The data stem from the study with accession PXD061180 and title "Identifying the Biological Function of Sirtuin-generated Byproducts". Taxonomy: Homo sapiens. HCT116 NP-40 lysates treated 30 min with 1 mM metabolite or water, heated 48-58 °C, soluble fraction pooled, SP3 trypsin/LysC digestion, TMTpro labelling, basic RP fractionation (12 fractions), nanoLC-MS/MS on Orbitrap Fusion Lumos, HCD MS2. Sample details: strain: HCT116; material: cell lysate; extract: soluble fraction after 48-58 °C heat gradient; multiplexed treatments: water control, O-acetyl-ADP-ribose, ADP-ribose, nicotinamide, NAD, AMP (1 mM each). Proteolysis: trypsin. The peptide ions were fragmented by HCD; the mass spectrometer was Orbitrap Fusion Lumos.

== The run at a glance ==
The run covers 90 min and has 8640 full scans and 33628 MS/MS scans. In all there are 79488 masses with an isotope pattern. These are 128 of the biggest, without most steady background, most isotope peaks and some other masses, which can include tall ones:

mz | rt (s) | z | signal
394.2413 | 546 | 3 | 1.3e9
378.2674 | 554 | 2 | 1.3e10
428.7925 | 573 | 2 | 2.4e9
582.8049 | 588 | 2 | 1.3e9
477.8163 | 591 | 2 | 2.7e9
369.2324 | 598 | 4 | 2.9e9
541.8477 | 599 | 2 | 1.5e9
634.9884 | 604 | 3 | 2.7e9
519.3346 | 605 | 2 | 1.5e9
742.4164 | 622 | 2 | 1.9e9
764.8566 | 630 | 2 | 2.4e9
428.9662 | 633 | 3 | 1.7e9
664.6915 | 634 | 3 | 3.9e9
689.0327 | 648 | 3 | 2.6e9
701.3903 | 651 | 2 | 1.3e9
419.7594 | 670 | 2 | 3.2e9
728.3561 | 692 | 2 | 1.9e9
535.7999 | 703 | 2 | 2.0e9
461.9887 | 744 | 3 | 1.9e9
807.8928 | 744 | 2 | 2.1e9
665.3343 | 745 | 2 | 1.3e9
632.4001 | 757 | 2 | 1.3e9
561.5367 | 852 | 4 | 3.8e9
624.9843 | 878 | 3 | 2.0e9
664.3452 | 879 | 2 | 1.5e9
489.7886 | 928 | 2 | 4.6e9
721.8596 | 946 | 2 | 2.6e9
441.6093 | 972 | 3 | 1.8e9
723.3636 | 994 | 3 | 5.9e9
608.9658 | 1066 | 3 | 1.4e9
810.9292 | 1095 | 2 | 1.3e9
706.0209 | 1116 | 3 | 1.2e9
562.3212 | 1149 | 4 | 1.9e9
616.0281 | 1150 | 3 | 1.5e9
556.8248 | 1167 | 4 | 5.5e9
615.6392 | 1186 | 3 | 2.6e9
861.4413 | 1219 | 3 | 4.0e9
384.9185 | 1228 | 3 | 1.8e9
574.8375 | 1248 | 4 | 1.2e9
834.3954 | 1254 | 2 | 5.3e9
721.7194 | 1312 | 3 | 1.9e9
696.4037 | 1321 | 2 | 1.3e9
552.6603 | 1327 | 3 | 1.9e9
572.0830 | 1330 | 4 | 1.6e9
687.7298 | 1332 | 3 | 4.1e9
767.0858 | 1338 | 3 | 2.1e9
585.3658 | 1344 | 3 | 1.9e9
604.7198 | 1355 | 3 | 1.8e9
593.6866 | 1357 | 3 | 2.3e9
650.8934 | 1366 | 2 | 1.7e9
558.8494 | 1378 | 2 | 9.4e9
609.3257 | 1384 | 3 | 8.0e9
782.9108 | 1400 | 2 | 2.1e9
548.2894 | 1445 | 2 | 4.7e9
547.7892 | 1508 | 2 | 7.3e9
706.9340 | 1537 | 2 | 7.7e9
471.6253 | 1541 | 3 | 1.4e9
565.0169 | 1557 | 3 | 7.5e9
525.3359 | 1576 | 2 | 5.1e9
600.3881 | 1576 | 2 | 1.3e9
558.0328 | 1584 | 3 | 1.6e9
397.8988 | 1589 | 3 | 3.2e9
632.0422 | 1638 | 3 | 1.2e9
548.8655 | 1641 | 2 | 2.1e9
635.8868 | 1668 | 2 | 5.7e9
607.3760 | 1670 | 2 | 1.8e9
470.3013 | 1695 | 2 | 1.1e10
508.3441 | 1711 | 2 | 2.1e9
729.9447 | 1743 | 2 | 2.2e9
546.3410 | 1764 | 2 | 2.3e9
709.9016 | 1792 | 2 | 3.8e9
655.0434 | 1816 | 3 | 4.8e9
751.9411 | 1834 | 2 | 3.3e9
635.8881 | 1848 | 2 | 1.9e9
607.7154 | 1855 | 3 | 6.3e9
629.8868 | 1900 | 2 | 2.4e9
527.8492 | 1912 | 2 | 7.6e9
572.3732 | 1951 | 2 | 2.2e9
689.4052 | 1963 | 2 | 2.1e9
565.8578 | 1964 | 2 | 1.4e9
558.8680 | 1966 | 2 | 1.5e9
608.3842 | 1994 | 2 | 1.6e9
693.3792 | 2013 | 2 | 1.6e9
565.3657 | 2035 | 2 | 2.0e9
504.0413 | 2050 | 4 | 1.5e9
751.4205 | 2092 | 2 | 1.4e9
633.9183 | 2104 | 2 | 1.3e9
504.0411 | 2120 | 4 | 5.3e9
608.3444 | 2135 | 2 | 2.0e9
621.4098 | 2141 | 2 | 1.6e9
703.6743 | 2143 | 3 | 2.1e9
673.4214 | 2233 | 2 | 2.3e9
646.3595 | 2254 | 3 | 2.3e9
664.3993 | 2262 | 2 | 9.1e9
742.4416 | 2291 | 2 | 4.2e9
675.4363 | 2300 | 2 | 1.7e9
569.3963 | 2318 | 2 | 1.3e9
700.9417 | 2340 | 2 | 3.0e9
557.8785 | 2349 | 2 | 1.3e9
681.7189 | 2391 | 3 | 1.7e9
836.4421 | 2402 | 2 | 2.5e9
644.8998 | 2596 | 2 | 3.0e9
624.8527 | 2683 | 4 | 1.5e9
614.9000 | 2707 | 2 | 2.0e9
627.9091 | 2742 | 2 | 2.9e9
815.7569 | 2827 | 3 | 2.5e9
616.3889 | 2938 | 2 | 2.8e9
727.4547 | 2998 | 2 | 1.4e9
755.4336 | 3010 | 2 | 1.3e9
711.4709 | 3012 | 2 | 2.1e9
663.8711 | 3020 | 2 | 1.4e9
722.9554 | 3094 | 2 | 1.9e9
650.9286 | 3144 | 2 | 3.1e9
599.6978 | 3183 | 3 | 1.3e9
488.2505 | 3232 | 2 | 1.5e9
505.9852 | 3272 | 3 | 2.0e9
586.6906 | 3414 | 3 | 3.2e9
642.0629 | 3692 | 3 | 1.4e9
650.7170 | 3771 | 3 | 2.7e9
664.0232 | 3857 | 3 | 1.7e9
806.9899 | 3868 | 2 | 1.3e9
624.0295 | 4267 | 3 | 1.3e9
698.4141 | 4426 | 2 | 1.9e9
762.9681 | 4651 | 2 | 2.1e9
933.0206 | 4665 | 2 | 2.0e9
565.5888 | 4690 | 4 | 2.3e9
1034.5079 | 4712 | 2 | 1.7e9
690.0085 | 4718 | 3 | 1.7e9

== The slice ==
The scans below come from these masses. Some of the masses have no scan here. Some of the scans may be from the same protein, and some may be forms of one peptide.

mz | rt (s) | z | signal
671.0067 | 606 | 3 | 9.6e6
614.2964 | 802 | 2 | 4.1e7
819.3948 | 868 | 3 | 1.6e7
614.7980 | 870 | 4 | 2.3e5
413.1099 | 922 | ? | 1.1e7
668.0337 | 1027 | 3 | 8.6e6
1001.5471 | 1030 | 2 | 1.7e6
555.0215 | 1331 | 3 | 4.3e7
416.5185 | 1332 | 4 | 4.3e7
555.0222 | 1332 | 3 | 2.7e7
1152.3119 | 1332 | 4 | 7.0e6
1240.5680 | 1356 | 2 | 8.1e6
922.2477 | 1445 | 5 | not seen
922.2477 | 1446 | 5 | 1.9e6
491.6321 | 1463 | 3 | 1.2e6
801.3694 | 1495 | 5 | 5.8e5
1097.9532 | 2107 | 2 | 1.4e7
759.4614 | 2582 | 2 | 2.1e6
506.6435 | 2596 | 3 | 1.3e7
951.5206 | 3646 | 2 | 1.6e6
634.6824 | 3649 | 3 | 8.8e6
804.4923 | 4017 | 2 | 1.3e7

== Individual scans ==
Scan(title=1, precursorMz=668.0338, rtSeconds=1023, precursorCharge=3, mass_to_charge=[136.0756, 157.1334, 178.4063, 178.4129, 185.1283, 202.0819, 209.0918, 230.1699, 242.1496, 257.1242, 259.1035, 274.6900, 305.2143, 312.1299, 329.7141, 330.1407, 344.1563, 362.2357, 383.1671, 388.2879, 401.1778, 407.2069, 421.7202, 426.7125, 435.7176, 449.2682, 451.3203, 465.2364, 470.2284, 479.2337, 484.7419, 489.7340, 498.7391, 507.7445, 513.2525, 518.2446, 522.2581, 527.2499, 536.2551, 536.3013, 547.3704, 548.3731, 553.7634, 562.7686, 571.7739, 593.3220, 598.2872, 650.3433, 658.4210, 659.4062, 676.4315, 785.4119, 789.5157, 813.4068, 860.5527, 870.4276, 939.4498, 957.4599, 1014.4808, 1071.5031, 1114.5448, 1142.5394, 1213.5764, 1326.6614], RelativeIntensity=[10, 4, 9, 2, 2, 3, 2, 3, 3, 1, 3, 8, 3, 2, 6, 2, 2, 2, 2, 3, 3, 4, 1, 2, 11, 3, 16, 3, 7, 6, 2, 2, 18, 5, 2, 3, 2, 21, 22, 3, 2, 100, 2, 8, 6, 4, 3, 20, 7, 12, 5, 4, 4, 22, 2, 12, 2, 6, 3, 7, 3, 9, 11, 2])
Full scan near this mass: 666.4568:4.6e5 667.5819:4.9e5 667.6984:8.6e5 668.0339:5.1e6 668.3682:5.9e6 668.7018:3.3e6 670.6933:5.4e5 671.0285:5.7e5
Possible peptides:
- [+304.2071]-GSSGGYGSGGAALQPK[+304.2071] [almost certain]
Marked peaks: 136.0756 [immonium Y] | 157.1334 [int. AL-CO] | 185.1283 [int. AL] | 202.0819 [int. SGG] | 242.1496 [int. LQ] | 257.1242 [int. GGAA] | 259.1035 [int. GSGG] | 274.6900 [y(2)²⁺] | 305.2143 [cleaved tag] | 362.2357 [b(1)] | 449.2682 [b(2)] | 451.3203 [y(1)] | 536.3013 [b(3)] | 548.3731 [y(2)] | 593.3220 [b(4)] | 650.3433 [b(5)] | 658.4210 [y(3)-H2O] | 659.4062 [y(3)-NH3] | 676.4315 [y(3)] | 785.4119 [a(6)] | 789.5157 [y(4)] | 813.4068 [b(6)] | 860.5527 [y(5)] | 870.4276 [b(7)] | 939.4498 [b(8)-H2O] | 957.4599 [b(8)] | 1014.4808 [b(9)] | 1071.5031 [b(10)] | 1114.5448 [a(11)] | 1142.5394 [b(11)] | 1213.5764 [b(12)] | 1326.6614 [b(13)]

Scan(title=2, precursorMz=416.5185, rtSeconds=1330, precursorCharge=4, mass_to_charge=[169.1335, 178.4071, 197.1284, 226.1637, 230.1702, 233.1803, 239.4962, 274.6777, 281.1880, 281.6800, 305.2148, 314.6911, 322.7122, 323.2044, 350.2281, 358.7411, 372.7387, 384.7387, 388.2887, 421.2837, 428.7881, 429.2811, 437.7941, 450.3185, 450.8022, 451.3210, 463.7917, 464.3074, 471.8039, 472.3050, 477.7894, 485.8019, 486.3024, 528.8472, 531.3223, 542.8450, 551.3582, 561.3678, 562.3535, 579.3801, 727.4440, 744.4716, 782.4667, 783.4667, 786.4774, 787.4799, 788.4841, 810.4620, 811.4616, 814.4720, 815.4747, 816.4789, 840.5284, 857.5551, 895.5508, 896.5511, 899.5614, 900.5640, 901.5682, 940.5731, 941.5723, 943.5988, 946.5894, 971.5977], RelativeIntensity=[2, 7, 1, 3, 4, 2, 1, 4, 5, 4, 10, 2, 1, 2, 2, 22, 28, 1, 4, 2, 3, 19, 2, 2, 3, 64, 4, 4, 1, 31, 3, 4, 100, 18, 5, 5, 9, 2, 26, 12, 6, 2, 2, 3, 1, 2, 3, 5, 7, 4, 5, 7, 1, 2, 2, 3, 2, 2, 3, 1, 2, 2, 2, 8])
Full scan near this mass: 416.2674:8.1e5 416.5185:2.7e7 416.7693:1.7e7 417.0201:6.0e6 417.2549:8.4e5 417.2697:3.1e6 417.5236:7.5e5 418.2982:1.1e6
Possible peptides:
- [+304.2071]-SRPVINIQK[+304.2071] [almost certain]
Marked peaks: 169.1335 [int. PV-CO] | 197.1284 [int. PV] | 226.1637 [y(1)²⁺] | 274.6777 [b(2)²⁺] | 281.6800 [y(2)-NH3²⁺] | 305.2148 [cleaved tag] | 314.6911 [b(3)-NH3²⁺] | 323.2044 [b(3)²⁺] | 372.7387 [b(4)²⁺] | 429.2811 [b(5)²⁺] | 451.3210 [y(1)] | 477.7894 [b(6)-NH3²⁺] | 486.3024 [b(6)²⁺] | 531.3223 [b(2)-NH3] | 542.8450 [b(7)²⁺] | 561.3678 [y(2)-H2O] | 562.3535 [y(2)-NH3] | 579.3801 [y(2)] | 727.4440 [b(4)-NH3] | 744.4716 [b(4)] | 840.5284 [b(5)-NH3] | 857.5551 [b(5)] | 943.5988 [a(6)] | 971.5977 [b(6)]

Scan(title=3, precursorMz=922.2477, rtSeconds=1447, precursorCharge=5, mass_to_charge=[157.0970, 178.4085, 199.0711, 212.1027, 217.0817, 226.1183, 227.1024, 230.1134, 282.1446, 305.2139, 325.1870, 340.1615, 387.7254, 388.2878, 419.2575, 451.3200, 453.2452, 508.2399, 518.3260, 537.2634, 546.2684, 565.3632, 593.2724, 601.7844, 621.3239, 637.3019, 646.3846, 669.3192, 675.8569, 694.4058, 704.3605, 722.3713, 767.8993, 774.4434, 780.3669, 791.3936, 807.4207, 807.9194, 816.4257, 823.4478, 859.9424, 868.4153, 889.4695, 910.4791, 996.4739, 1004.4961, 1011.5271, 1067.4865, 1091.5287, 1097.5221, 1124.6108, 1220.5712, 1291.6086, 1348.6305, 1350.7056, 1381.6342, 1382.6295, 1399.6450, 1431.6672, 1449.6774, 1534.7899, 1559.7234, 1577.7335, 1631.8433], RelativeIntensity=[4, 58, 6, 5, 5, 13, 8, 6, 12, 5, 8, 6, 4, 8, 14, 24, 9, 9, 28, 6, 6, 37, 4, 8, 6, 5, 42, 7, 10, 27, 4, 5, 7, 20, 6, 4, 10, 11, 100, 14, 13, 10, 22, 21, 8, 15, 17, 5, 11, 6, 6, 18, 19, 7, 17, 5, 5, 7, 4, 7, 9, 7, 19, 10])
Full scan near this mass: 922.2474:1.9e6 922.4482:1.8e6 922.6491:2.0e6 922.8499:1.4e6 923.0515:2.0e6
Possible peptides:
- [+304.2071]-NVQQDN[+0.9840]SEAGTQPQVQTDAQQTSQSPPSPELTSEENK[+304.2071] [almost certain]
Marked peaks: 199.0711 [int. SE-H2O] | 212.1027 [int. TQ-H2O] | 217.0817 [int. SE] | 226.1183 [int. QP] | 227.1024 [int. PE] | 230.1134 [int. TQ] | 282.1446 [int. SPP] | 305.2139 [cleaved tag] | 325.1870 [int. PQV] | 419.2575 [b(1)] | 451.3200 [y(1)] | 453.2452 [int. QPQV] | 508.2399 [int. PPSPE] | 518.3260 [b(2)] | 565.3632 [y(2)] | 621.3239 [int. PPSPEL] | 646.3846 [b(3)] | 669.3192 [int. PQVQTD] | 675.8569 [y(9)²⁺] | 694.4058 [y(3)] | 767.8993 [y(11)²⁺] | 774.4434 [b(4)] | 807.4207 [y(12)-H2O²⁺] | 807.9194 [y(12)-NH3²⁺] | 816.4257 [y(12)²⁺] | 823.4478 [y(4)] | 859.9424 [y(13)²⁺] | 889.4695 [b(5)] | 910.4791 [y(5)] | 1004.4961 [b(6)] | 1011.5271 [y(6)] | 1091.5287 [b(7)] | 1124.6108 [y(7)] | 1220.5712 [b(8)] | 1291.6086 [b(9)] | 1348.6305 [b(10)] | 1350.7056 [y(9)] | 1431.6672 [b(11)-H2O] | 1449.6774 [b(11)] | 1534.7899 [y(11)] | 1559.7234 [b(12)-H2O] | 1577.7335 [b(12)] | 1631.8433 [y(12)]

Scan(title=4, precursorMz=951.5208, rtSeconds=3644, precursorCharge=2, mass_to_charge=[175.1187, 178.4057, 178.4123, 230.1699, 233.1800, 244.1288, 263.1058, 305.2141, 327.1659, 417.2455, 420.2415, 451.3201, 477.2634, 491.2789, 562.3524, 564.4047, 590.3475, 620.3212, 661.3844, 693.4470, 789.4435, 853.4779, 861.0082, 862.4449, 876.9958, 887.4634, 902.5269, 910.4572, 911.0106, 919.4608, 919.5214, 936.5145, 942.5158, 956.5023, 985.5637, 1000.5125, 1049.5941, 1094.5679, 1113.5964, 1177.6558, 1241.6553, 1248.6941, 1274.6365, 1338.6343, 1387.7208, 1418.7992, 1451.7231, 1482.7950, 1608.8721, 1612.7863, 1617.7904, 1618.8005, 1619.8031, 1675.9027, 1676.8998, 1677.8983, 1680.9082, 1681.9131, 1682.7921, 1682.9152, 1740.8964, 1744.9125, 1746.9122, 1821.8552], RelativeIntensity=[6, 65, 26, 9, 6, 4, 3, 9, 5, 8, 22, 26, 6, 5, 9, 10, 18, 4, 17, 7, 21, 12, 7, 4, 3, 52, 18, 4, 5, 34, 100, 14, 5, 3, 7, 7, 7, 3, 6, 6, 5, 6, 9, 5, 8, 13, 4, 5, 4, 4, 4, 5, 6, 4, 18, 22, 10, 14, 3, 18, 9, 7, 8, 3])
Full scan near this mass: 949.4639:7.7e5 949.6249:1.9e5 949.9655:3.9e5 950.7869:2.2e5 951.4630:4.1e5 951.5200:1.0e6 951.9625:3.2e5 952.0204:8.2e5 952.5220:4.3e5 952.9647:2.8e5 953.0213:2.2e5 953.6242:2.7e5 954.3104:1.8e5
Possible peptides:
- [+304.2071]-DGLAQLM[+15.9949]C[+57.0215]ELK[+304.2071] [almost certain]
Marked peaks: 305.2141 [cleaved tag] | 420.2415 [b(1)] | 451.3201 [y(1)] | 477.2634 [b(2)] | 562.3524 [a(3)] | 564.4047 [y(2)] | 590.3475 [b(3)] | 661.3844 [b(4)] | 693.4470 [y(3)] | 789.4435 [b(5)] | 853.4779 [y(4)] | 902.5269 [b(6)] | 919.5214 [precursor-CH4SO²⁺] | 936.5145 [y(5)-CH4SO] | 942.5158 [precursor-H2O²⁺] | 985.5637 [b(7)-CH4SO] | 1000.5125 [y(5)] | 1049.5941 [y(6)-CH4SO] | 1113.5964 [y(6)] | 1177.6558 [y(7)-CH4SO] | 1241.6553 [y(7)] | 1248.6941 [y(8)-CH4SO] | 1274.6365 [b(9)-CH4SO] | 1338.6343 [b(9)] | 1387.7208 [b(10)-CH4SO] | 1418.7992 [y(10)-CH4SO] | 1451.7231 [b(10)] | 1482.7950 [y(10)]

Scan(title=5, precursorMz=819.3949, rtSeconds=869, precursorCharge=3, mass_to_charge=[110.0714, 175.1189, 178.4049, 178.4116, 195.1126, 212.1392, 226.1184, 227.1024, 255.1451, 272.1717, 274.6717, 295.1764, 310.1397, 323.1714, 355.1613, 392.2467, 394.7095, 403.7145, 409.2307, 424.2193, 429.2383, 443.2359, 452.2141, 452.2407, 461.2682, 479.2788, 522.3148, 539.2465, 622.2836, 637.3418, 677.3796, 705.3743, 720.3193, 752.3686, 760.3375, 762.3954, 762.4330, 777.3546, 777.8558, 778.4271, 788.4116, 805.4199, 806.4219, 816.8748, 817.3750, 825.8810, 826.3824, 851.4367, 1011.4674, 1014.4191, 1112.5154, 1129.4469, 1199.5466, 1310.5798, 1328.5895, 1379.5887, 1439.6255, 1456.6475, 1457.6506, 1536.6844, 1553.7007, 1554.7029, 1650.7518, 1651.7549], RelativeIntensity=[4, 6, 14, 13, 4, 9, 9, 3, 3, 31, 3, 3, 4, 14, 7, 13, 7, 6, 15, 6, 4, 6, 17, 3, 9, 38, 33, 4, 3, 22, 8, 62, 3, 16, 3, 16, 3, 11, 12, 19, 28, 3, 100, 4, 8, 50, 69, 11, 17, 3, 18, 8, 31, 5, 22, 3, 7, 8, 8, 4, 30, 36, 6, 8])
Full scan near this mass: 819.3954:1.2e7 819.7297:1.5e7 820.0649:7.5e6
Possible peptides:
- [+304.2071]-SSPETPPQESTC[+57.0215]VDDIHPR [almost certain]
Marked peaks: 110.0714 [immonium H] | 175.1189 [y(1)] | 195.1126 [int. PP] | 226.1184 [int. PQ] | 227.1024 [int. PE] | 255.1451 [y(2)-NH3] | 272.1717 [y(2)] | 323.1714 [int. PPQ] | 355.1613 [int. PQE] | 392.2467 [b(1)] | 409.2307 [y(3)] | 424.2193 [int. TPPQ] | 452.2141 [int. PPQE] | 461.2682 [b(2)-H2O] | 479.2788 [b(2)] | 522.3148 [y(4)] | 539.2465 [int. PPQES] | 637.3418 [y(5)] | 677.3796 [a(4)] | 705.3743 [b(4)] | 720.3193 [y(12)-NH3²⁺] | 752.3686 [y(6)] | 777.3546 [y(13)²⁺] | 777.8558 [y(13)²⁺+i] | 778.4271 [a(5)] | 788.4116 [b(5)-H2O] | 806.4219 [b(5)] | 816.8748 [y(14)-H2O²⁺] | 817.3750 [y(14)-NH3²⁺] | 825.8810 [y(14)²⁺] | 826.3824 [y(14)²⁺+i] | 851.4367 [y(7)] | 1011.4674 [y(8)] | 1112.5154 [y(9)] | 1199.5466 [y(10)] | 1310.5798 [y(11)-H2O] | 1328.5895 [y(11)] | 1439.6255 [y(12)-NH3] | 1456.6475 [y(12)] | 1457.6506 [y(12)+i] | 1536.6844 [y(13)-NH3] | 1553.7007 [y(13)] | 1554.7029 [y(13)+i] | 1650.7518 [y(14)] | 1651.7549 [y(14)+i]

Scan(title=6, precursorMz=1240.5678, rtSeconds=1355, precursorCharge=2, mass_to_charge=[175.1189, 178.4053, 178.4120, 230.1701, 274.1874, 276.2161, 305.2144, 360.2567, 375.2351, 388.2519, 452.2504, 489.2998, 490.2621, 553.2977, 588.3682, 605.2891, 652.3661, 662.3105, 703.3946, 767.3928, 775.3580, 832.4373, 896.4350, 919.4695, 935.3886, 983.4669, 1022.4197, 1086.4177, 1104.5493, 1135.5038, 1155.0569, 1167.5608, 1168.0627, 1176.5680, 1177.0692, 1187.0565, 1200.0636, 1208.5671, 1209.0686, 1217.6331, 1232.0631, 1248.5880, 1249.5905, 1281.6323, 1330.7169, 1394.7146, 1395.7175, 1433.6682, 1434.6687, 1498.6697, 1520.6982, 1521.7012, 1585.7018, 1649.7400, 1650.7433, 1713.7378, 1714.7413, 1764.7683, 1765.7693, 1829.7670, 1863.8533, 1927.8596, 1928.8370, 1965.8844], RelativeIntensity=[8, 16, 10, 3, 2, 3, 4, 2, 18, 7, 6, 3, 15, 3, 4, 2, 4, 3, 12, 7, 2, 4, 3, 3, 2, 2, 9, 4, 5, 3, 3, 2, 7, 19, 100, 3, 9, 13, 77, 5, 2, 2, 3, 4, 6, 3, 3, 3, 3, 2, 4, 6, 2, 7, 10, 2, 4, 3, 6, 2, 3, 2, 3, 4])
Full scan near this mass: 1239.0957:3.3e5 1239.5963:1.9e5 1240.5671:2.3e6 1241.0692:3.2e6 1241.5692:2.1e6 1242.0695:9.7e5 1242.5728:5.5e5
Possible peptides:
- [+304.2071]-M[+15.9949]TVDESGQLISC[+57.0215]SM[+15.9949]DDTVR [almost certain]
Marked peaks: 175.1189 [y(1)] | 274.1874 [y(2)] | 305.2144 [cleaved tag] | 375.2351 [y(3)] | 452.2504 [b(1)] | 489.2998 [b(2)-CH4SO] | 490.2621 [y(4)] | 553.2977 [b(2)] | 588.3682 [b(3)-CH4SO] | 605.2891 [y(5)] | 652.3661 [b(3)] | 703.3946 [b(4)-CH4SO] | 767.3928 [b(4)] | 775.3580 [y(7)-CH4SO] | 832.4373 [b(5)-CH4SO] | 896.4350 [b(5)] | 919.4695 [b(6)-CH4SO] | 935.3886 [y(8)-CH4SO] | 983.4669 [b(6)] | 1022.4197 [y(9)-CH4SO] | 1086.4177 [y(9)] | 1104.5493 [b(8)-CH4SO] | 1135.5038 [y(10)-CH4SO] | 1208.5671 [precursor-CH4SO²⁺] | 1217.6331 [b(9)-CH4SO] | 1232.0631 [precursor-NH3²⁺] | 1248.5880 [y(11)-CH4SO] | 1249.5905 [y(11)-CH4SO+i] | 1281.6323 [b(9)] | 1330.7169 [b(10)-CH4SO] | 1394.7146 [b(10)] | 1395.7175 [b(10)+i] | 1433.6682 [y(13)-CH4SO] | 1434.6687 [y(13)-CH4SO+i] | 1520.6982 [y(14)-CH4SO] | 1521.7012 [y(14)-CH4SO+i] | 1649.7400 [y(15)-CH4SO] | 1650.7433 [y(15)-CH4SO+i] | 1713.7378 [y(15)] | 1714.7413 [y(15)+i] | 1764.7683 [y(16)-CH4SO]

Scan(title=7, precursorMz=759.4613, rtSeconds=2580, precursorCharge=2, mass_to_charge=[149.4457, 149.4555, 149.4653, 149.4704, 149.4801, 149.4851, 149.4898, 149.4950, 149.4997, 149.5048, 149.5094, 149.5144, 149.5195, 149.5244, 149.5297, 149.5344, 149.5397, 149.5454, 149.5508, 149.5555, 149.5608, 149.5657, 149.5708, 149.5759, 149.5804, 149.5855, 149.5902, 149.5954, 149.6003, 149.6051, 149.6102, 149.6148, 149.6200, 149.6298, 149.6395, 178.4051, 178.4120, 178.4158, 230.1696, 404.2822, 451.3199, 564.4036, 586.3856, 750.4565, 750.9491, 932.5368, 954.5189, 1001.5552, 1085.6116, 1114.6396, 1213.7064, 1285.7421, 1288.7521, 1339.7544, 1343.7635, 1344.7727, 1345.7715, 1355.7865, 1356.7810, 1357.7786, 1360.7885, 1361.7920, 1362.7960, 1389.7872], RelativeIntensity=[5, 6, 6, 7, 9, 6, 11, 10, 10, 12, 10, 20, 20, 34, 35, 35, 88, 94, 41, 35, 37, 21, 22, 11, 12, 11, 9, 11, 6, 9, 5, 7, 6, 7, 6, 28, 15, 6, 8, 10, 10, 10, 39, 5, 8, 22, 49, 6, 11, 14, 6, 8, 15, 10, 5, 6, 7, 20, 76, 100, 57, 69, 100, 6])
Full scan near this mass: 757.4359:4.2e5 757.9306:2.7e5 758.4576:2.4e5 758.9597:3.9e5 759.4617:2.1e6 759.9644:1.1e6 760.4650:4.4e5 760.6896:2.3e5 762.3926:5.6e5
Possible peptides:
- [+304.2071]-VINSVDIK[+304.2071] with a sodium ion in place of a proton (+21.982 Da) (unlocalised) [less likely]
Marked peaks: 404.2822 [b(1)] | 451.3199 [y(1)] | 564.4036 [y(2)] | 750.4565 [precursor-H2O²⁺] | 750.9491 [precursor-NH3²⁺] | 954.5189 [b(6)] | 1001.5552 [y(6)] | 1114.6396 [y(7)]

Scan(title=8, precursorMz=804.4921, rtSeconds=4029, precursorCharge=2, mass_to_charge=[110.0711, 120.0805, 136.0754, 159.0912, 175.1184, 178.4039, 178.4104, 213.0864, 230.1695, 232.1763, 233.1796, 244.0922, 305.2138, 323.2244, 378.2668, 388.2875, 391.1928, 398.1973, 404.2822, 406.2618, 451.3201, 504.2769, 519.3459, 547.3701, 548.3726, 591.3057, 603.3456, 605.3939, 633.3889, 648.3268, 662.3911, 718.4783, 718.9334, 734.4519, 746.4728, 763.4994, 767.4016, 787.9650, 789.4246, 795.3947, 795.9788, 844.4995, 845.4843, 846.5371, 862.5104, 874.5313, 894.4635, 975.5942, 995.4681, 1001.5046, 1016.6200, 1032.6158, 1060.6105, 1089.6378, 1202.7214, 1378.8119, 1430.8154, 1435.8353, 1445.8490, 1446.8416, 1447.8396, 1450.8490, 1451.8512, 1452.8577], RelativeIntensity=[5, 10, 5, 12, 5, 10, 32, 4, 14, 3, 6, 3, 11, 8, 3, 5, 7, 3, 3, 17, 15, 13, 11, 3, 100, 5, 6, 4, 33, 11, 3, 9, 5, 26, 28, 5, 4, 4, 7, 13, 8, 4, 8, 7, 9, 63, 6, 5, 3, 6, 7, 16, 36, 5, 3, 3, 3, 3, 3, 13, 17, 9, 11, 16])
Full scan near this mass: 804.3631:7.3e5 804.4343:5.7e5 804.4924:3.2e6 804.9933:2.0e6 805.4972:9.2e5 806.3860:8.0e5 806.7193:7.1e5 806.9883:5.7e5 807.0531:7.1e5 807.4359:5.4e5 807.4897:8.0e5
Possible peptides:
- [+304.2071]-TLNIQWPK[+304.2071] [almost certain]
Marked peaks: 159.0912 [immonium W] | 305.2138 [cleaved tag] | 378.2668 [a(1)] | 406.2618 [b(1)] | 451.3201 [y(1)] | 519.3459 [b(2)] | 548.3726 [y(2)] | 605.3939 [a(3)] | 633.3889 [b(3)] | 718.4783 [a(4)] | 734.4519 [y(3)] | 746.4728 [b(4)] | 795.9788 [precursor-NH3²⁺] | 844.4995 [y(4)-H2O] | 845.4843 [y(4)-NH3] | 846.5371 [a(5)] | 862.5104 [y(4)] | 874.5313 [b(5)] | 975.5942 [y(5)] | 1032.6158 [a(6)] | 1060.6105 [b(6)] | 1089.6378 [y(6)] | 1202.7214 [y(7)]

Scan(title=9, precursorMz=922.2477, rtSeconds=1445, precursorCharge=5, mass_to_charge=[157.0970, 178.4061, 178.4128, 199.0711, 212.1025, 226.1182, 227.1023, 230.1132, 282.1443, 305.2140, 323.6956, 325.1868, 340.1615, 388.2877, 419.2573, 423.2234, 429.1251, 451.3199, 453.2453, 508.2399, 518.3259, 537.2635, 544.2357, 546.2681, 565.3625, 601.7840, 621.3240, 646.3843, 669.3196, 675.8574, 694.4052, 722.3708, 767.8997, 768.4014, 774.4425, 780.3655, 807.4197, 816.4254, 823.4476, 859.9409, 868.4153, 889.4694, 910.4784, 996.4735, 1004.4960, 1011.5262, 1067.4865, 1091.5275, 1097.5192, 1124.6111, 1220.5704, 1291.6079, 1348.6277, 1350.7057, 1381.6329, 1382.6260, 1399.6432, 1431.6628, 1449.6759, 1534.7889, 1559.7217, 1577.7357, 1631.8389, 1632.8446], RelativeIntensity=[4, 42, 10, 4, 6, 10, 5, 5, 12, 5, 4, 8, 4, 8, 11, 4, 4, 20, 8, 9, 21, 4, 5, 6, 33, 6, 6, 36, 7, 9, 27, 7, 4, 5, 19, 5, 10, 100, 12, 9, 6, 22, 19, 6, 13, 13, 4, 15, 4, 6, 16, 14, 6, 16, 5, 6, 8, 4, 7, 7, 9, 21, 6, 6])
The same precursor as scan 3 and at about the same time. The peaks in common include scan 3's y(7), y(9), y(9)²⁺, y(11), y(11)²⁺, y(12), y(12)²⁺ and y(13)²⁺.
Possible peptides:
- [+304.2071]-NVQQDN[+0.9840]SEAGTQPQVQTDAQQTSQSPPSPELTSEENK[+304.2071] [almost certain]
Marked peaks: 212.1025 [int. TQ-H2O] | 226.1182 [int. QP] | 227.1023 [int. PE] | 230.1132 [int. TQ] | 282.1443 [int. SPP] | 305.2140 [cleaved tag] | 325.1868 [int. PQV] | 419.2573 [b(1)] | 451.3199 [y(1)] | 453.2453 [int. QPQV] | 508.2399 [int. PPSPE] | 518.3259 [b(2)] | 565.3625 [y(2)] | 621.3240 [int. PPSPEL] | 646.3843 [b(3)] | 669.3196 [int. PQVQTD] | 675.8574 [y(9)²⁺] | 694.4052 [y(3)] | 767.8997 [y(11)²⁺] | 768.4014 [y(11)²⁺+i] | 774.4425 [b(4)] | 807.4197 [y(12)-H2O²⁺] | 816.4254 [y(12)²⁺] | 823.4476 [y(4)] | 859.9409 [y(13)²⁺] | 889.4694 [b(5)] | 910.4784 [y(5)] | 1004.4960 [b(6)] | 1011.5262 [y(6)] | 1091.5275 [b(7)] | 1124.6111 [y(7)] | 1220.5704 [b(8)] | 1291.6079 [b(9)] | 1348.6277 [b(10)] | 1350.7057 [y(9)] | 1431.6628 [b(11)-H2O] | 1449.6759 [b(11)] | 1534.7889 [y(11)] | 1559.7217 [b(12)-H2O] | 1577.7357 [b(12)] | 1631.8389 [y(12)] | 1632.8446 [y(12)+i]

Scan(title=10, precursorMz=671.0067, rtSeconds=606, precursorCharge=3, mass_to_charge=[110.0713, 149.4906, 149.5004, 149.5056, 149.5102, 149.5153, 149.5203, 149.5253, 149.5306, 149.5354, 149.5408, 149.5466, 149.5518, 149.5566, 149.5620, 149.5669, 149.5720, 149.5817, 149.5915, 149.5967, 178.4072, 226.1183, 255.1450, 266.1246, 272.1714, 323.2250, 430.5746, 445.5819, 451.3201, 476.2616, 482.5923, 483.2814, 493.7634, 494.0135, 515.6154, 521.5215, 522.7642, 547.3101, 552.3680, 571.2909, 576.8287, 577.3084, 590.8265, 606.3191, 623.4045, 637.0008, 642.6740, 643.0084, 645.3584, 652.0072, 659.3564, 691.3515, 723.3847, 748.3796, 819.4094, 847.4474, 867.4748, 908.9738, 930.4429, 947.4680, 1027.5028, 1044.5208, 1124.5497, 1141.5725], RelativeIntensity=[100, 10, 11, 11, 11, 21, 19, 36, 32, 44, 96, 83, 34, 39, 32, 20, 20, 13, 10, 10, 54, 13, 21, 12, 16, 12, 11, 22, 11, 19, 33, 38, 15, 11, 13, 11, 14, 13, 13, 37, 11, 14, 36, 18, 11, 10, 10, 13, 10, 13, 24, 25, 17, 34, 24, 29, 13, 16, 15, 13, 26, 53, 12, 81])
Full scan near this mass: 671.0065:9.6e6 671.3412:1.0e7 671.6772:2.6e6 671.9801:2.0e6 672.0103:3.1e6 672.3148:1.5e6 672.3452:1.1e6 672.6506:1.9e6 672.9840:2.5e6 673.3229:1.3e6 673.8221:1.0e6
Possible peptides:
- [+304.2071]-DAQEVHC[+57.0215]DEATK[+304.2071] [almost certain]
Marked peaks: 110.0713 [immonium H] | 451.3201 [y(1)] | 552.3680 [y(2)] | 623.4045 [y(3)] | 748.3796 [b(4)] | 847.4474 [b(5)] | 867.4748 [y(5)] | 1027.5028 [y(6)]

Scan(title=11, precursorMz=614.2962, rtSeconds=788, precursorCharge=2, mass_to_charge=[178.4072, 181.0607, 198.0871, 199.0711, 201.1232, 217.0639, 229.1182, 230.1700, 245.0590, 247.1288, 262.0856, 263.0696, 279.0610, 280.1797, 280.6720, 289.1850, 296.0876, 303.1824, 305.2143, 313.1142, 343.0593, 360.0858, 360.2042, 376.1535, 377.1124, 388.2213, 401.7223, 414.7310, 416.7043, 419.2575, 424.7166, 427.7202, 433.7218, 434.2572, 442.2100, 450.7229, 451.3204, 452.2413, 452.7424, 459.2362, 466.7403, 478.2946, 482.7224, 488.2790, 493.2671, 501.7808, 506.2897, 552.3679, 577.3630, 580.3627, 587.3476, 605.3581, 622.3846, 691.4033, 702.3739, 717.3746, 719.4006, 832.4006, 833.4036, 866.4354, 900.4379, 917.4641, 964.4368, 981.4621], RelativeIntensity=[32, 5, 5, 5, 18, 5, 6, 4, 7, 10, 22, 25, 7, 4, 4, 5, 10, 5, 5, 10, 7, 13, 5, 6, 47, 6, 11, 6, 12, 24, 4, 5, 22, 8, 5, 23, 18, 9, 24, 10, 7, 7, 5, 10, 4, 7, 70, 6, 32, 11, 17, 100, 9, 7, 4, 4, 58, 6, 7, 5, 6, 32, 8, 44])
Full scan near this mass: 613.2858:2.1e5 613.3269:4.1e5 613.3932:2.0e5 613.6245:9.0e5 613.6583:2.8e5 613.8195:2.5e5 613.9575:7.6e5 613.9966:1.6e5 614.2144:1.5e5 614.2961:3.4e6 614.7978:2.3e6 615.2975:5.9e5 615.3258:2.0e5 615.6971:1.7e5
Possible peptides:
- [+304.2071]-NSVNM[+15.9949]DLD [almost certain]
Marked peaks: 229.1182 [y(2)-H2O] | 247.1288 [y(2)] | 262.0856 [int. NM[+15.9949]] | 263.0696 [int. M[+15.9949]D] | 305.2143 [cleaved tag] | 376.1535 [int. M[+15.9949]DL] | 377.1124 [int. NM[+15.9949]D] | 419.2575 [b(1)] | 478.2946 [a(2)] | 488.2790 [b(2)-H2O] | 506.2897 [b(2)] | 577.3630 [a(3)] | 587.3476 [b(3)-H2O] | 605.3581 [b(3)] | 691.4033 [a(4)] | 702.3739 [b(4)-NH3] | 719.4006 [b(4)] | 866.4354 [b(5)] | 917.4641 [b(6)-CH4SO] | 964.4368 [b(6)-NH3] | 981.4621 [b(6)]

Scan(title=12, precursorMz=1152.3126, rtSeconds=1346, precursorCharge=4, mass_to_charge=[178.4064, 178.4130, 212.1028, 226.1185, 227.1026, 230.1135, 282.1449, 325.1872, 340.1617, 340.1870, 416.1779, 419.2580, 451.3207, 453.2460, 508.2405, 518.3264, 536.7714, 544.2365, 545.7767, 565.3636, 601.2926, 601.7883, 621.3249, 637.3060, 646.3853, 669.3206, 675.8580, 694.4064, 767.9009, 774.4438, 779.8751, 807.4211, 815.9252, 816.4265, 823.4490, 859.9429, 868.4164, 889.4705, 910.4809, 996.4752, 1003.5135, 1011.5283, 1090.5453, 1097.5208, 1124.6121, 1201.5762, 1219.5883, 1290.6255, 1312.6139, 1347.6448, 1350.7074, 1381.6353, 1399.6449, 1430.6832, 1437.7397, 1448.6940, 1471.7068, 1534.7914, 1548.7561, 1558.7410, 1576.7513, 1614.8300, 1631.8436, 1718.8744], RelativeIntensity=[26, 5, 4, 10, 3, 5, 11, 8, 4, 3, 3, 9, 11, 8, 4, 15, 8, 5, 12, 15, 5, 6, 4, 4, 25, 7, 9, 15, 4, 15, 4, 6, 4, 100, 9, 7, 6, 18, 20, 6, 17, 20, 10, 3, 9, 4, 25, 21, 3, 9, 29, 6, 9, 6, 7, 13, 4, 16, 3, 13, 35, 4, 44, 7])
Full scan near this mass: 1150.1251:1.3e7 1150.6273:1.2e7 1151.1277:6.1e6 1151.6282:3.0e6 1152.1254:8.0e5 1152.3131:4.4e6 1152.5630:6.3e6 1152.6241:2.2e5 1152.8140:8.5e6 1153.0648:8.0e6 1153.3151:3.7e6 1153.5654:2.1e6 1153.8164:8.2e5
Compared with scan 3, the neutral mass is about 0.98 Da lighter. Recurring here: that scan's y(7), y(9), y(9)²⁺, y(11), y(11)²⁺, y(12), y(12)²⁺ and y(13)²⁺. Shifted by that mass: scan 3's b(6) to 1003.5135, b(7) to 1090.5453, b(8) to 1219.5883, b(9) to 1290.6255, b(10) to 1347.6448.
Possible peptides:
- [+304.2071]-NVQQDNSEAGTQPQVQTDAQQTSQSPPSPELTSEENK[+304.2071] [almost certain]
Marked peaks: 212.1028 [int. TQ-H2O] | 226.1185 [int. QP] | 227.1026 [int. PE] | 230.1135 [int. TQ] | 282.1449 [int. SPP] | 325.1872 [int. PQV] | 340.1870 [int. PEL] | 416.1779 [int. QTDA] | 419.2580 [b(1)] | 451.3207 [y(1)] | 453.2460 [int. QPQV] | 508.2405 [int. PPSPE] | 518.3264 [b(2)] | 565.3636 [y(2)] | 621.3249 [int. PPSPEL] | 646.3853 [b(3)] | 669.3206 [int. PQVQTD] | 675.8580 [y(9)²⁺] | 694.4064 [y(3)] | 767.9009 [y(11)²⁺] | 774.4438 [b(4)] | 807.4211 [y(12)-H2O²⁺] | 816.4265 [y(12)²⁺] | 823.4490 [y(4)] | 859.9429 [y(13)²⁺] | 889.4705 [b(5)] | 910.4809 [y(5)] | 1003.5135 [b(6)] | 1011.5283 [y(6)] | 1090.5453 [b(7)] | 1124.6121 [y(7)] | 1201.5762 [b(8)-H2O] | 1219.5883 [b(8)] | 1290.6255 [b(9)] | 1347.6448 [b(10)] | 1350.7074 [y(9)] | 1430.6832 [b(11)-H2O] | 1437.7397 [y(10)] | 1448.6940 [b(11)] | 1534.7914 [y(11)] | 1548.7561 [a(12)] | 1558.7410 [b(12)-H2O] | 1576.7513 [b(12)] | 1614.8300 [y(12)-NH3] | 1631.8436 [y(12)] | 1718.8744 [y(13)]

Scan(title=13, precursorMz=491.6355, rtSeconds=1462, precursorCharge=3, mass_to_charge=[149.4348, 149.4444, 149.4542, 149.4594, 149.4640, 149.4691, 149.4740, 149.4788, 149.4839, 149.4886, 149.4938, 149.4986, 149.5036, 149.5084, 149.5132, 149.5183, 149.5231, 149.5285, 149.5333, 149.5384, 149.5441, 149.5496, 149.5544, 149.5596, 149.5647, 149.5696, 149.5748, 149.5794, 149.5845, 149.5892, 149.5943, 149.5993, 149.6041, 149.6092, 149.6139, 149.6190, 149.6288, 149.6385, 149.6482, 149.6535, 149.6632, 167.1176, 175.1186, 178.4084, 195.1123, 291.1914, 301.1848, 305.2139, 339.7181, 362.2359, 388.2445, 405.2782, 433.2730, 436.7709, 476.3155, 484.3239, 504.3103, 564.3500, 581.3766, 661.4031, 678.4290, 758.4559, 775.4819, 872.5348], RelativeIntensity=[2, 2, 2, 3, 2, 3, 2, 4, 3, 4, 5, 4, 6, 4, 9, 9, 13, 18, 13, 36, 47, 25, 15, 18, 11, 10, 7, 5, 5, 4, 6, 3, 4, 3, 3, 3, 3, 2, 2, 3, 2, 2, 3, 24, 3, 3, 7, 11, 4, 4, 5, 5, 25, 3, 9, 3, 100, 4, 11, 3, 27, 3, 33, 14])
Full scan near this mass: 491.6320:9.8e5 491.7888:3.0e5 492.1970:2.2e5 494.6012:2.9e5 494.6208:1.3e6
Possible peptides:
- [+304.2071]-GAAPPPPPPVIR [almost certain]
Marked peaks: 167.1176 [int. PP-CO] | 175.1186 [y(1)] | 195.1123 [int. PP] | 291.1914 [y(5)²⁺] | 305.2139 [cleaved tag] | 339.7181 [y(6)²⁺] | 362.2359 [b(1)] | 388.2445 [y(7)²⁺] | 405.2782 [a(2)] | 433.2730 [b(2)] | 436.7709 [y(8)²⁺] | 476.3155 [a(3)] | 484.3239 [y(4)] | 504.3103 [b(3)] | 564.3500 [y(5)-NH3] | 581.3766 [y(5)] | 661.4031 [y(6)-NH3] | 678.4290 [y(6)] | 758.4559 [y(7)-NH3] | 775.4819 [y(7)] | 872.5348 [y(8)]

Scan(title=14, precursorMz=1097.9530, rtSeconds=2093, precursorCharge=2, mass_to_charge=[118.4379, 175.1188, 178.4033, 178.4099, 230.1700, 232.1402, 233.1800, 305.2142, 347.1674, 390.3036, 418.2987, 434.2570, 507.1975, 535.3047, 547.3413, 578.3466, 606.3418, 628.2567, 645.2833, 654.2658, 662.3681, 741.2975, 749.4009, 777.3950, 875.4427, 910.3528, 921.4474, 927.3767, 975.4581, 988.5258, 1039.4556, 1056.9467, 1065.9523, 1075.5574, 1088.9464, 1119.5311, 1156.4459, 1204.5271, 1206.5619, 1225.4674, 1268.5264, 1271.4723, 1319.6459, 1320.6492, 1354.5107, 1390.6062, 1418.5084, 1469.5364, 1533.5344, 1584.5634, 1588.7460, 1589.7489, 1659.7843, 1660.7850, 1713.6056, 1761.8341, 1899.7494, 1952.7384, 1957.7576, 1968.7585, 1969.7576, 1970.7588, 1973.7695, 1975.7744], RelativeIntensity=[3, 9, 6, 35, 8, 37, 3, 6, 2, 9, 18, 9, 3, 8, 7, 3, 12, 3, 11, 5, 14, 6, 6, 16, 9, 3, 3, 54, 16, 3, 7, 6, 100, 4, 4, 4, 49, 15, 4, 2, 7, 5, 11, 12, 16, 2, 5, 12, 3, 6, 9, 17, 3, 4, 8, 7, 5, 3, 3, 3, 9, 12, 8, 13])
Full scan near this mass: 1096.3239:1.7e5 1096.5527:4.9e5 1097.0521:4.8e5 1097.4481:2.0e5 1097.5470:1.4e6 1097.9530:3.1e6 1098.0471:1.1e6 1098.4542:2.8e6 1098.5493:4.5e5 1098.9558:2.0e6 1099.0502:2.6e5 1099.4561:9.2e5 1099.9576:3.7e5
Possible peptides:
- [+304.2071]-IEDDM[+15.9949]DGGDWSFC[+57.0215]DGR [almost certain]
Marked peaks: 175.1188 [y(1)] | 232.1402 [y(2)] | 305.2142 [cleaved tag] | 347.1674 [y(3)] | 390.3036 [a(1)] | 418.2987 [b(1)] | 507.1975 [y(4)] | 547.3413 [b(2)] | 654.2658 [y(5)] | 662.3681 [b(3)] | 741.2975 [y(6)] | 749.4009 [a(4)] | 777.3950 [b(4)] | 910.3528 [y(7)-NH3] | 927.3767 [y(7)] | 975.4581 [b(6)-CH4SO] | 1039.4556 [b(6)] | 1065.9523 [precursor-CH4SO²⁺] | 1088.9464 [precursor-H2O²⁺] | 1156.4459 [y(10)] | 1204.5271 [b(9)-CH4SO] | 1268.5264 [b(9)] | 1271.4723 [y(11)] | 1354.5107 [y(12)-CH4SO] | 1390.6062 [b(10)-CH4SO] | 1418.5084 [y(12)] | 1469.5364 [y(13)-CH4SO] | 1533.5344 [y(13)] | 1584.5634 [y(14)-CH4SO] | 1713.6056 [y(15)-CH4SO]
Probably co-isolated: [+304.2071]-ETAPGDISPYTIPEEDR, 2+, precursor 1097.55. Ions: 535.3047 [b(2)] | 606.3418 [b(3)] | 645.2833 [y(5)] | 875.4427 [b(6)] | 988.5258 [b(7)] | 1075.5574 [b(8)] | 1119.5311 [y(9)] | 1206.5619 [y(10)] | 1319.6459 [y(11)] | 1588.7460 [y(14)] | 1659.7843 [y(15)]

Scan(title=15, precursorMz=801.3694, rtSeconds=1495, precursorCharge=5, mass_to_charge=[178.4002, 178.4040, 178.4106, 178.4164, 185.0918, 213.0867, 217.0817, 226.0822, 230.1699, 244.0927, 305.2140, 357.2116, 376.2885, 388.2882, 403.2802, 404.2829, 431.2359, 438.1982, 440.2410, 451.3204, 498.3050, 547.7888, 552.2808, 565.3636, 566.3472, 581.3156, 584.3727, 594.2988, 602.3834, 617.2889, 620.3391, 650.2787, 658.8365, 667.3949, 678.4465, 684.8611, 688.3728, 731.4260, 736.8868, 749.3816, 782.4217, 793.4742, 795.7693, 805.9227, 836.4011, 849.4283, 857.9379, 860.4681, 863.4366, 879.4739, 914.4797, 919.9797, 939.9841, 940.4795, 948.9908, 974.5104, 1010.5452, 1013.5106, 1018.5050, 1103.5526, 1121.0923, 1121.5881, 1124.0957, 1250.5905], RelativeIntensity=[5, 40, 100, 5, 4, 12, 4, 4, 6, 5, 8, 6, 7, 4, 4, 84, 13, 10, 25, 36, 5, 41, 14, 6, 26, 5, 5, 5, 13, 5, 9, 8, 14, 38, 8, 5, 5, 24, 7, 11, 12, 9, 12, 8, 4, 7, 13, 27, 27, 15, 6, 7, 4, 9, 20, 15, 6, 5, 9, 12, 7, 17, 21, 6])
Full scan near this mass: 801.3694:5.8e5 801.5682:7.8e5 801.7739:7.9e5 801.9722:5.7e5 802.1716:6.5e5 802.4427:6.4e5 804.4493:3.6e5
Possible peptides:
- [+304.2071]-VPTEENEM[+15.9949]SSEADM[+15.9949]EC[+57.0215]LNQRPPENPDTDK[+304.2071] [almost certain]
Marked peaks: 185.0918 [int. PD-CO] | 213.0867 [int. PD] | 217.0817 [int. SE] | 226.0822 [int. EN-H2O] | 244.0927 [int. EN] | 305.2140 [cleaved tag] | 376.2885 [a(1)] | 404.2829 [b(1)] | 431.2359 [y(5)-H2O²⁺] | 438.1982 [int. PPEN] | 440.2410 [y(5)²⁺] | 451.3204 [y(1)] | 566.3472 [y(2)] | 584.3727 [b(3)-H2O] | 602.3834 [b(3)] | 650.2787 [int. PPENPD] | 658.8365 [y(9)²⁺] | 667.3949 [y(3)] | 731.4260 [b(4)] | 736.8868 [y(10)²⁺] | 782.4217 [y(4)] | 849.4283 [y(12)-NH3²⁺] | 857.9379 [y(12)²⁺] | 860.4681 [b(5)] | 879.4739 [y(5)] | 914.4797 [y(13)²⁺] | 974.5104 [b(6)] | 1103.5526 [b(7)] | 1250.5905 [b(8)]

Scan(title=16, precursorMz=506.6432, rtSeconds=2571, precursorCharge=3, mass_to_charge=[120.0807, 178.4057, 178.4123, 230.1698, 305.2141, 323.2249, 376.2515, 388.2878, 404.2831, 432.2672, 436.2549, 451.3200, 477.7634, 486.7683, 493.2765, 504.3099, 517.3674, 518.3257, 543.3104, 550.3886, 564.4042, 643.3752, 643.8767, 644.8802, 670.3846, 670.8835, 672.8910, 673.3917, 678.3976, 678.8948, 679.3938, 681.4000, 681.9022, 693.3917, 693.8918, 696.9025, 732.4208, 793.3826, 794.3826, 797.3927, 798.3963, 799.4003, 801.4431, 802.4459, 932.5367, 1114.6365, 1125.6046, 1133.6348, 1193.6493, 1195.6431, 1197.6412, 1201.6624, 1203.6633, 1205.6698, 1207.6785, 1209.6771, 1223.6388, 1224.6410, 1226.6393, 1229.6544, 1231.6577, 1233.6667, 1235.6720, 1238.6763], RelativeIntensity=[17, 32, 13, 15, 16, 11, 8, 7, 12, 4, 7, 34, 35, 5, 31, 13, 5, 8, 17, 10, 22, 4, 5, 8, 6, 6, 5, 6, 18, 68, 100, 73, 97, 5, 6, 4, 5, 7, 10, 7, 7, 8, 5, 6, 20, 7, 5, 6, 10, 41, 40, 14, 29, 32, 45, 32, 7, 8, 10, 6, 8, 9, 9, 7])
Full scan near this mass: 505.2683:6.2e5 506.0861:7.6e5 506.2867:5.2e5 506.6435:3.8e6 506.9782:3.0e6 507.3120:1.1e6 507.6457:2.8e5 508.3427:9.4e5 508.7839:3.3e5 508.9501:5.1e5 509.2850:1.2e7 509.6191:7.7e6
Possible peptides:
- [+304.2071]-VINSVDIK[+304.2071] plus a sodium ion in place of a proton (+21.982 Da), site not determined [about even]
Marked peaks: 305.2141 [cleaved tag] | 404.2831 [b(1)] | 451.3200 [y(1)] | 517.3674 [b(2)] | 564.4042 [y(2)] | 1114.6365 [y(7)]

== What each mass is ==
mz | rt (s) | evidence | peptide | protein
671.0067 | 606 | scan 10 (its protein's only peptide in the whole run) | [+304.2071]-DAQEVHC[+57.0215]DEATK[+304.2071] | BTD (rests on one peptide)
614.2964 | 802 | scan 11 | [+304.2071]-NSVNM[+15.9949]DLD | HSPH1
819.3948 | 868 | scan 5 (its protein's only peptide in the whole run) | [+304.2071]-SSPETPPQESTC[+57.0215]VDDIHPR | INPP5F (rests on one peptide)
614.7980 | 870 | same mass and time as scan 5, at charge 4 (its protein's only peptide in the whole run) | [+304.2071]-SSPETPPQESTC[+57.0215]VDDIHPR | INPP5F (rests on one peptide)
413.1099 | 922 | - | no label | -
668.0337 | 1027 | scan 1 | [+304.2071]-GSSGGYGSGGAALQPK[+304.2071] | WIPF2
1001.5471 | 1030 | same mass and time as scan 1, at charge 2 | [+304.2071]-GSSGGYGSGGAALQPK[+304.2071] | WIPF2
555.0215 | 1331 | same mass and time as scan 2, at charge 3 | [+304.2071]-SRPVINIQK[+304.2071] | ITGA6
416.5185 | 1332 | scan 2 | [+304.2071]-SRPVINIQK[+304.2071] | ITGA6
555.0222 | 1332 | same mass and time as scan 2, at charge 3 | [+304.2071]-SRPVINIQK[+304.2071] | ITGA6
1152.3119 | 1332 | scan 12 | [+304.2071]-NVQQDNSEAGTQPQVQTDAQQTSQSPPSPELTSEENK[+304.2071] | HSPH1
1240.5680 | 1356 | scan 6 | [+304.2071]-M[+15.9949]TVDESGQLISC[+57.0215]SM[+15.9949]DDTVR | WDR1
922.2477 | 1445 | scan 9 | [+304.2071]-NVQQDN[+0.9840]SEAGTQPQVQTDAQQTSQSPPSPELTSEENK[+304.2071] | HSPH1
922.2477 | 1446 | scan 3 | [+304.2071]-NVQQDN[+0.9840]SEAGTQPQVQTDAQQTSQSPPSPELTSEENK[+304.2071] | HSPH1
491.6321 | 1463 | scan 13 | [+304.2071]-GAAPPPPPPVIR | WIPF2
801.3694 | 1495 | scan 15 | [+304.2071]-VPTEENEM[+15.9949]SSEADM[+15.9949]EC[+57.0215]LNQRPPENPDTDK[+304.2071] | HSPH1
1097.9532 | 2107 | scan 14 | [+304.2071]-IEDDM[+15.9949]DGGDWSFC[+57.0215]DGR | ITGA6
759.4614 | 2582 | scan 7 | [+304.2071]-VINSVDIK[+304.2071] with a sodium ion in place of a proton (+21.982 Da); the site is not settled (only a guess) | WDR1, if the peptide is right
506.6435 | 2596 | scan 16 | [+304.2071]-VINSVDIK[+304.2071] + a sodium ion in place of a proton (+21.982 Da) (site open) (only a guess) | WDR1, if the peptide is right
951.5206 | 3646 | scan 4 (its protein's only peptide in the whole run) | [+304.2071]-DGLAQLM[+15.9949]C[+57.0215]ELK[+304.2071] | EPHX2 (rests on one peptide)
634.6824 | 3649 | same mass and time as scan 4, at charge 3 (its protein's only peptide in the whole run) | [+304.2071]-DGLAQLM[+15.9949]C[+57.0215]ELK[+304.2071] | EPHX2 (rests on one peptide)
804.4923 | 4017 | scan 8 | [+304.2071]-TLNIQWPK[+304.2071] | ITGA6

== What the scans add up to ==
- Scans 1 and 13: 2 peptides of WAS/WASL-interacting protein family member 2 (WIPF2, Q8TF74). These scans cover residues 69-84 and 322-333 of its 440 residues.
- Scans 2, 8 and 14: 3 peptides of Integrin alpha-6 (ITGA6, P23229). These scans cover residues 163-178, 503-511 and 889-896 of its 1130 residues.
- Scans 3, 9, 11, 12 and 15: 3 peptides of Heat shock protein 105 kDa (HSPH1, Q92598). These scans cover residues 501-566 and 851-858 of its 858 residues.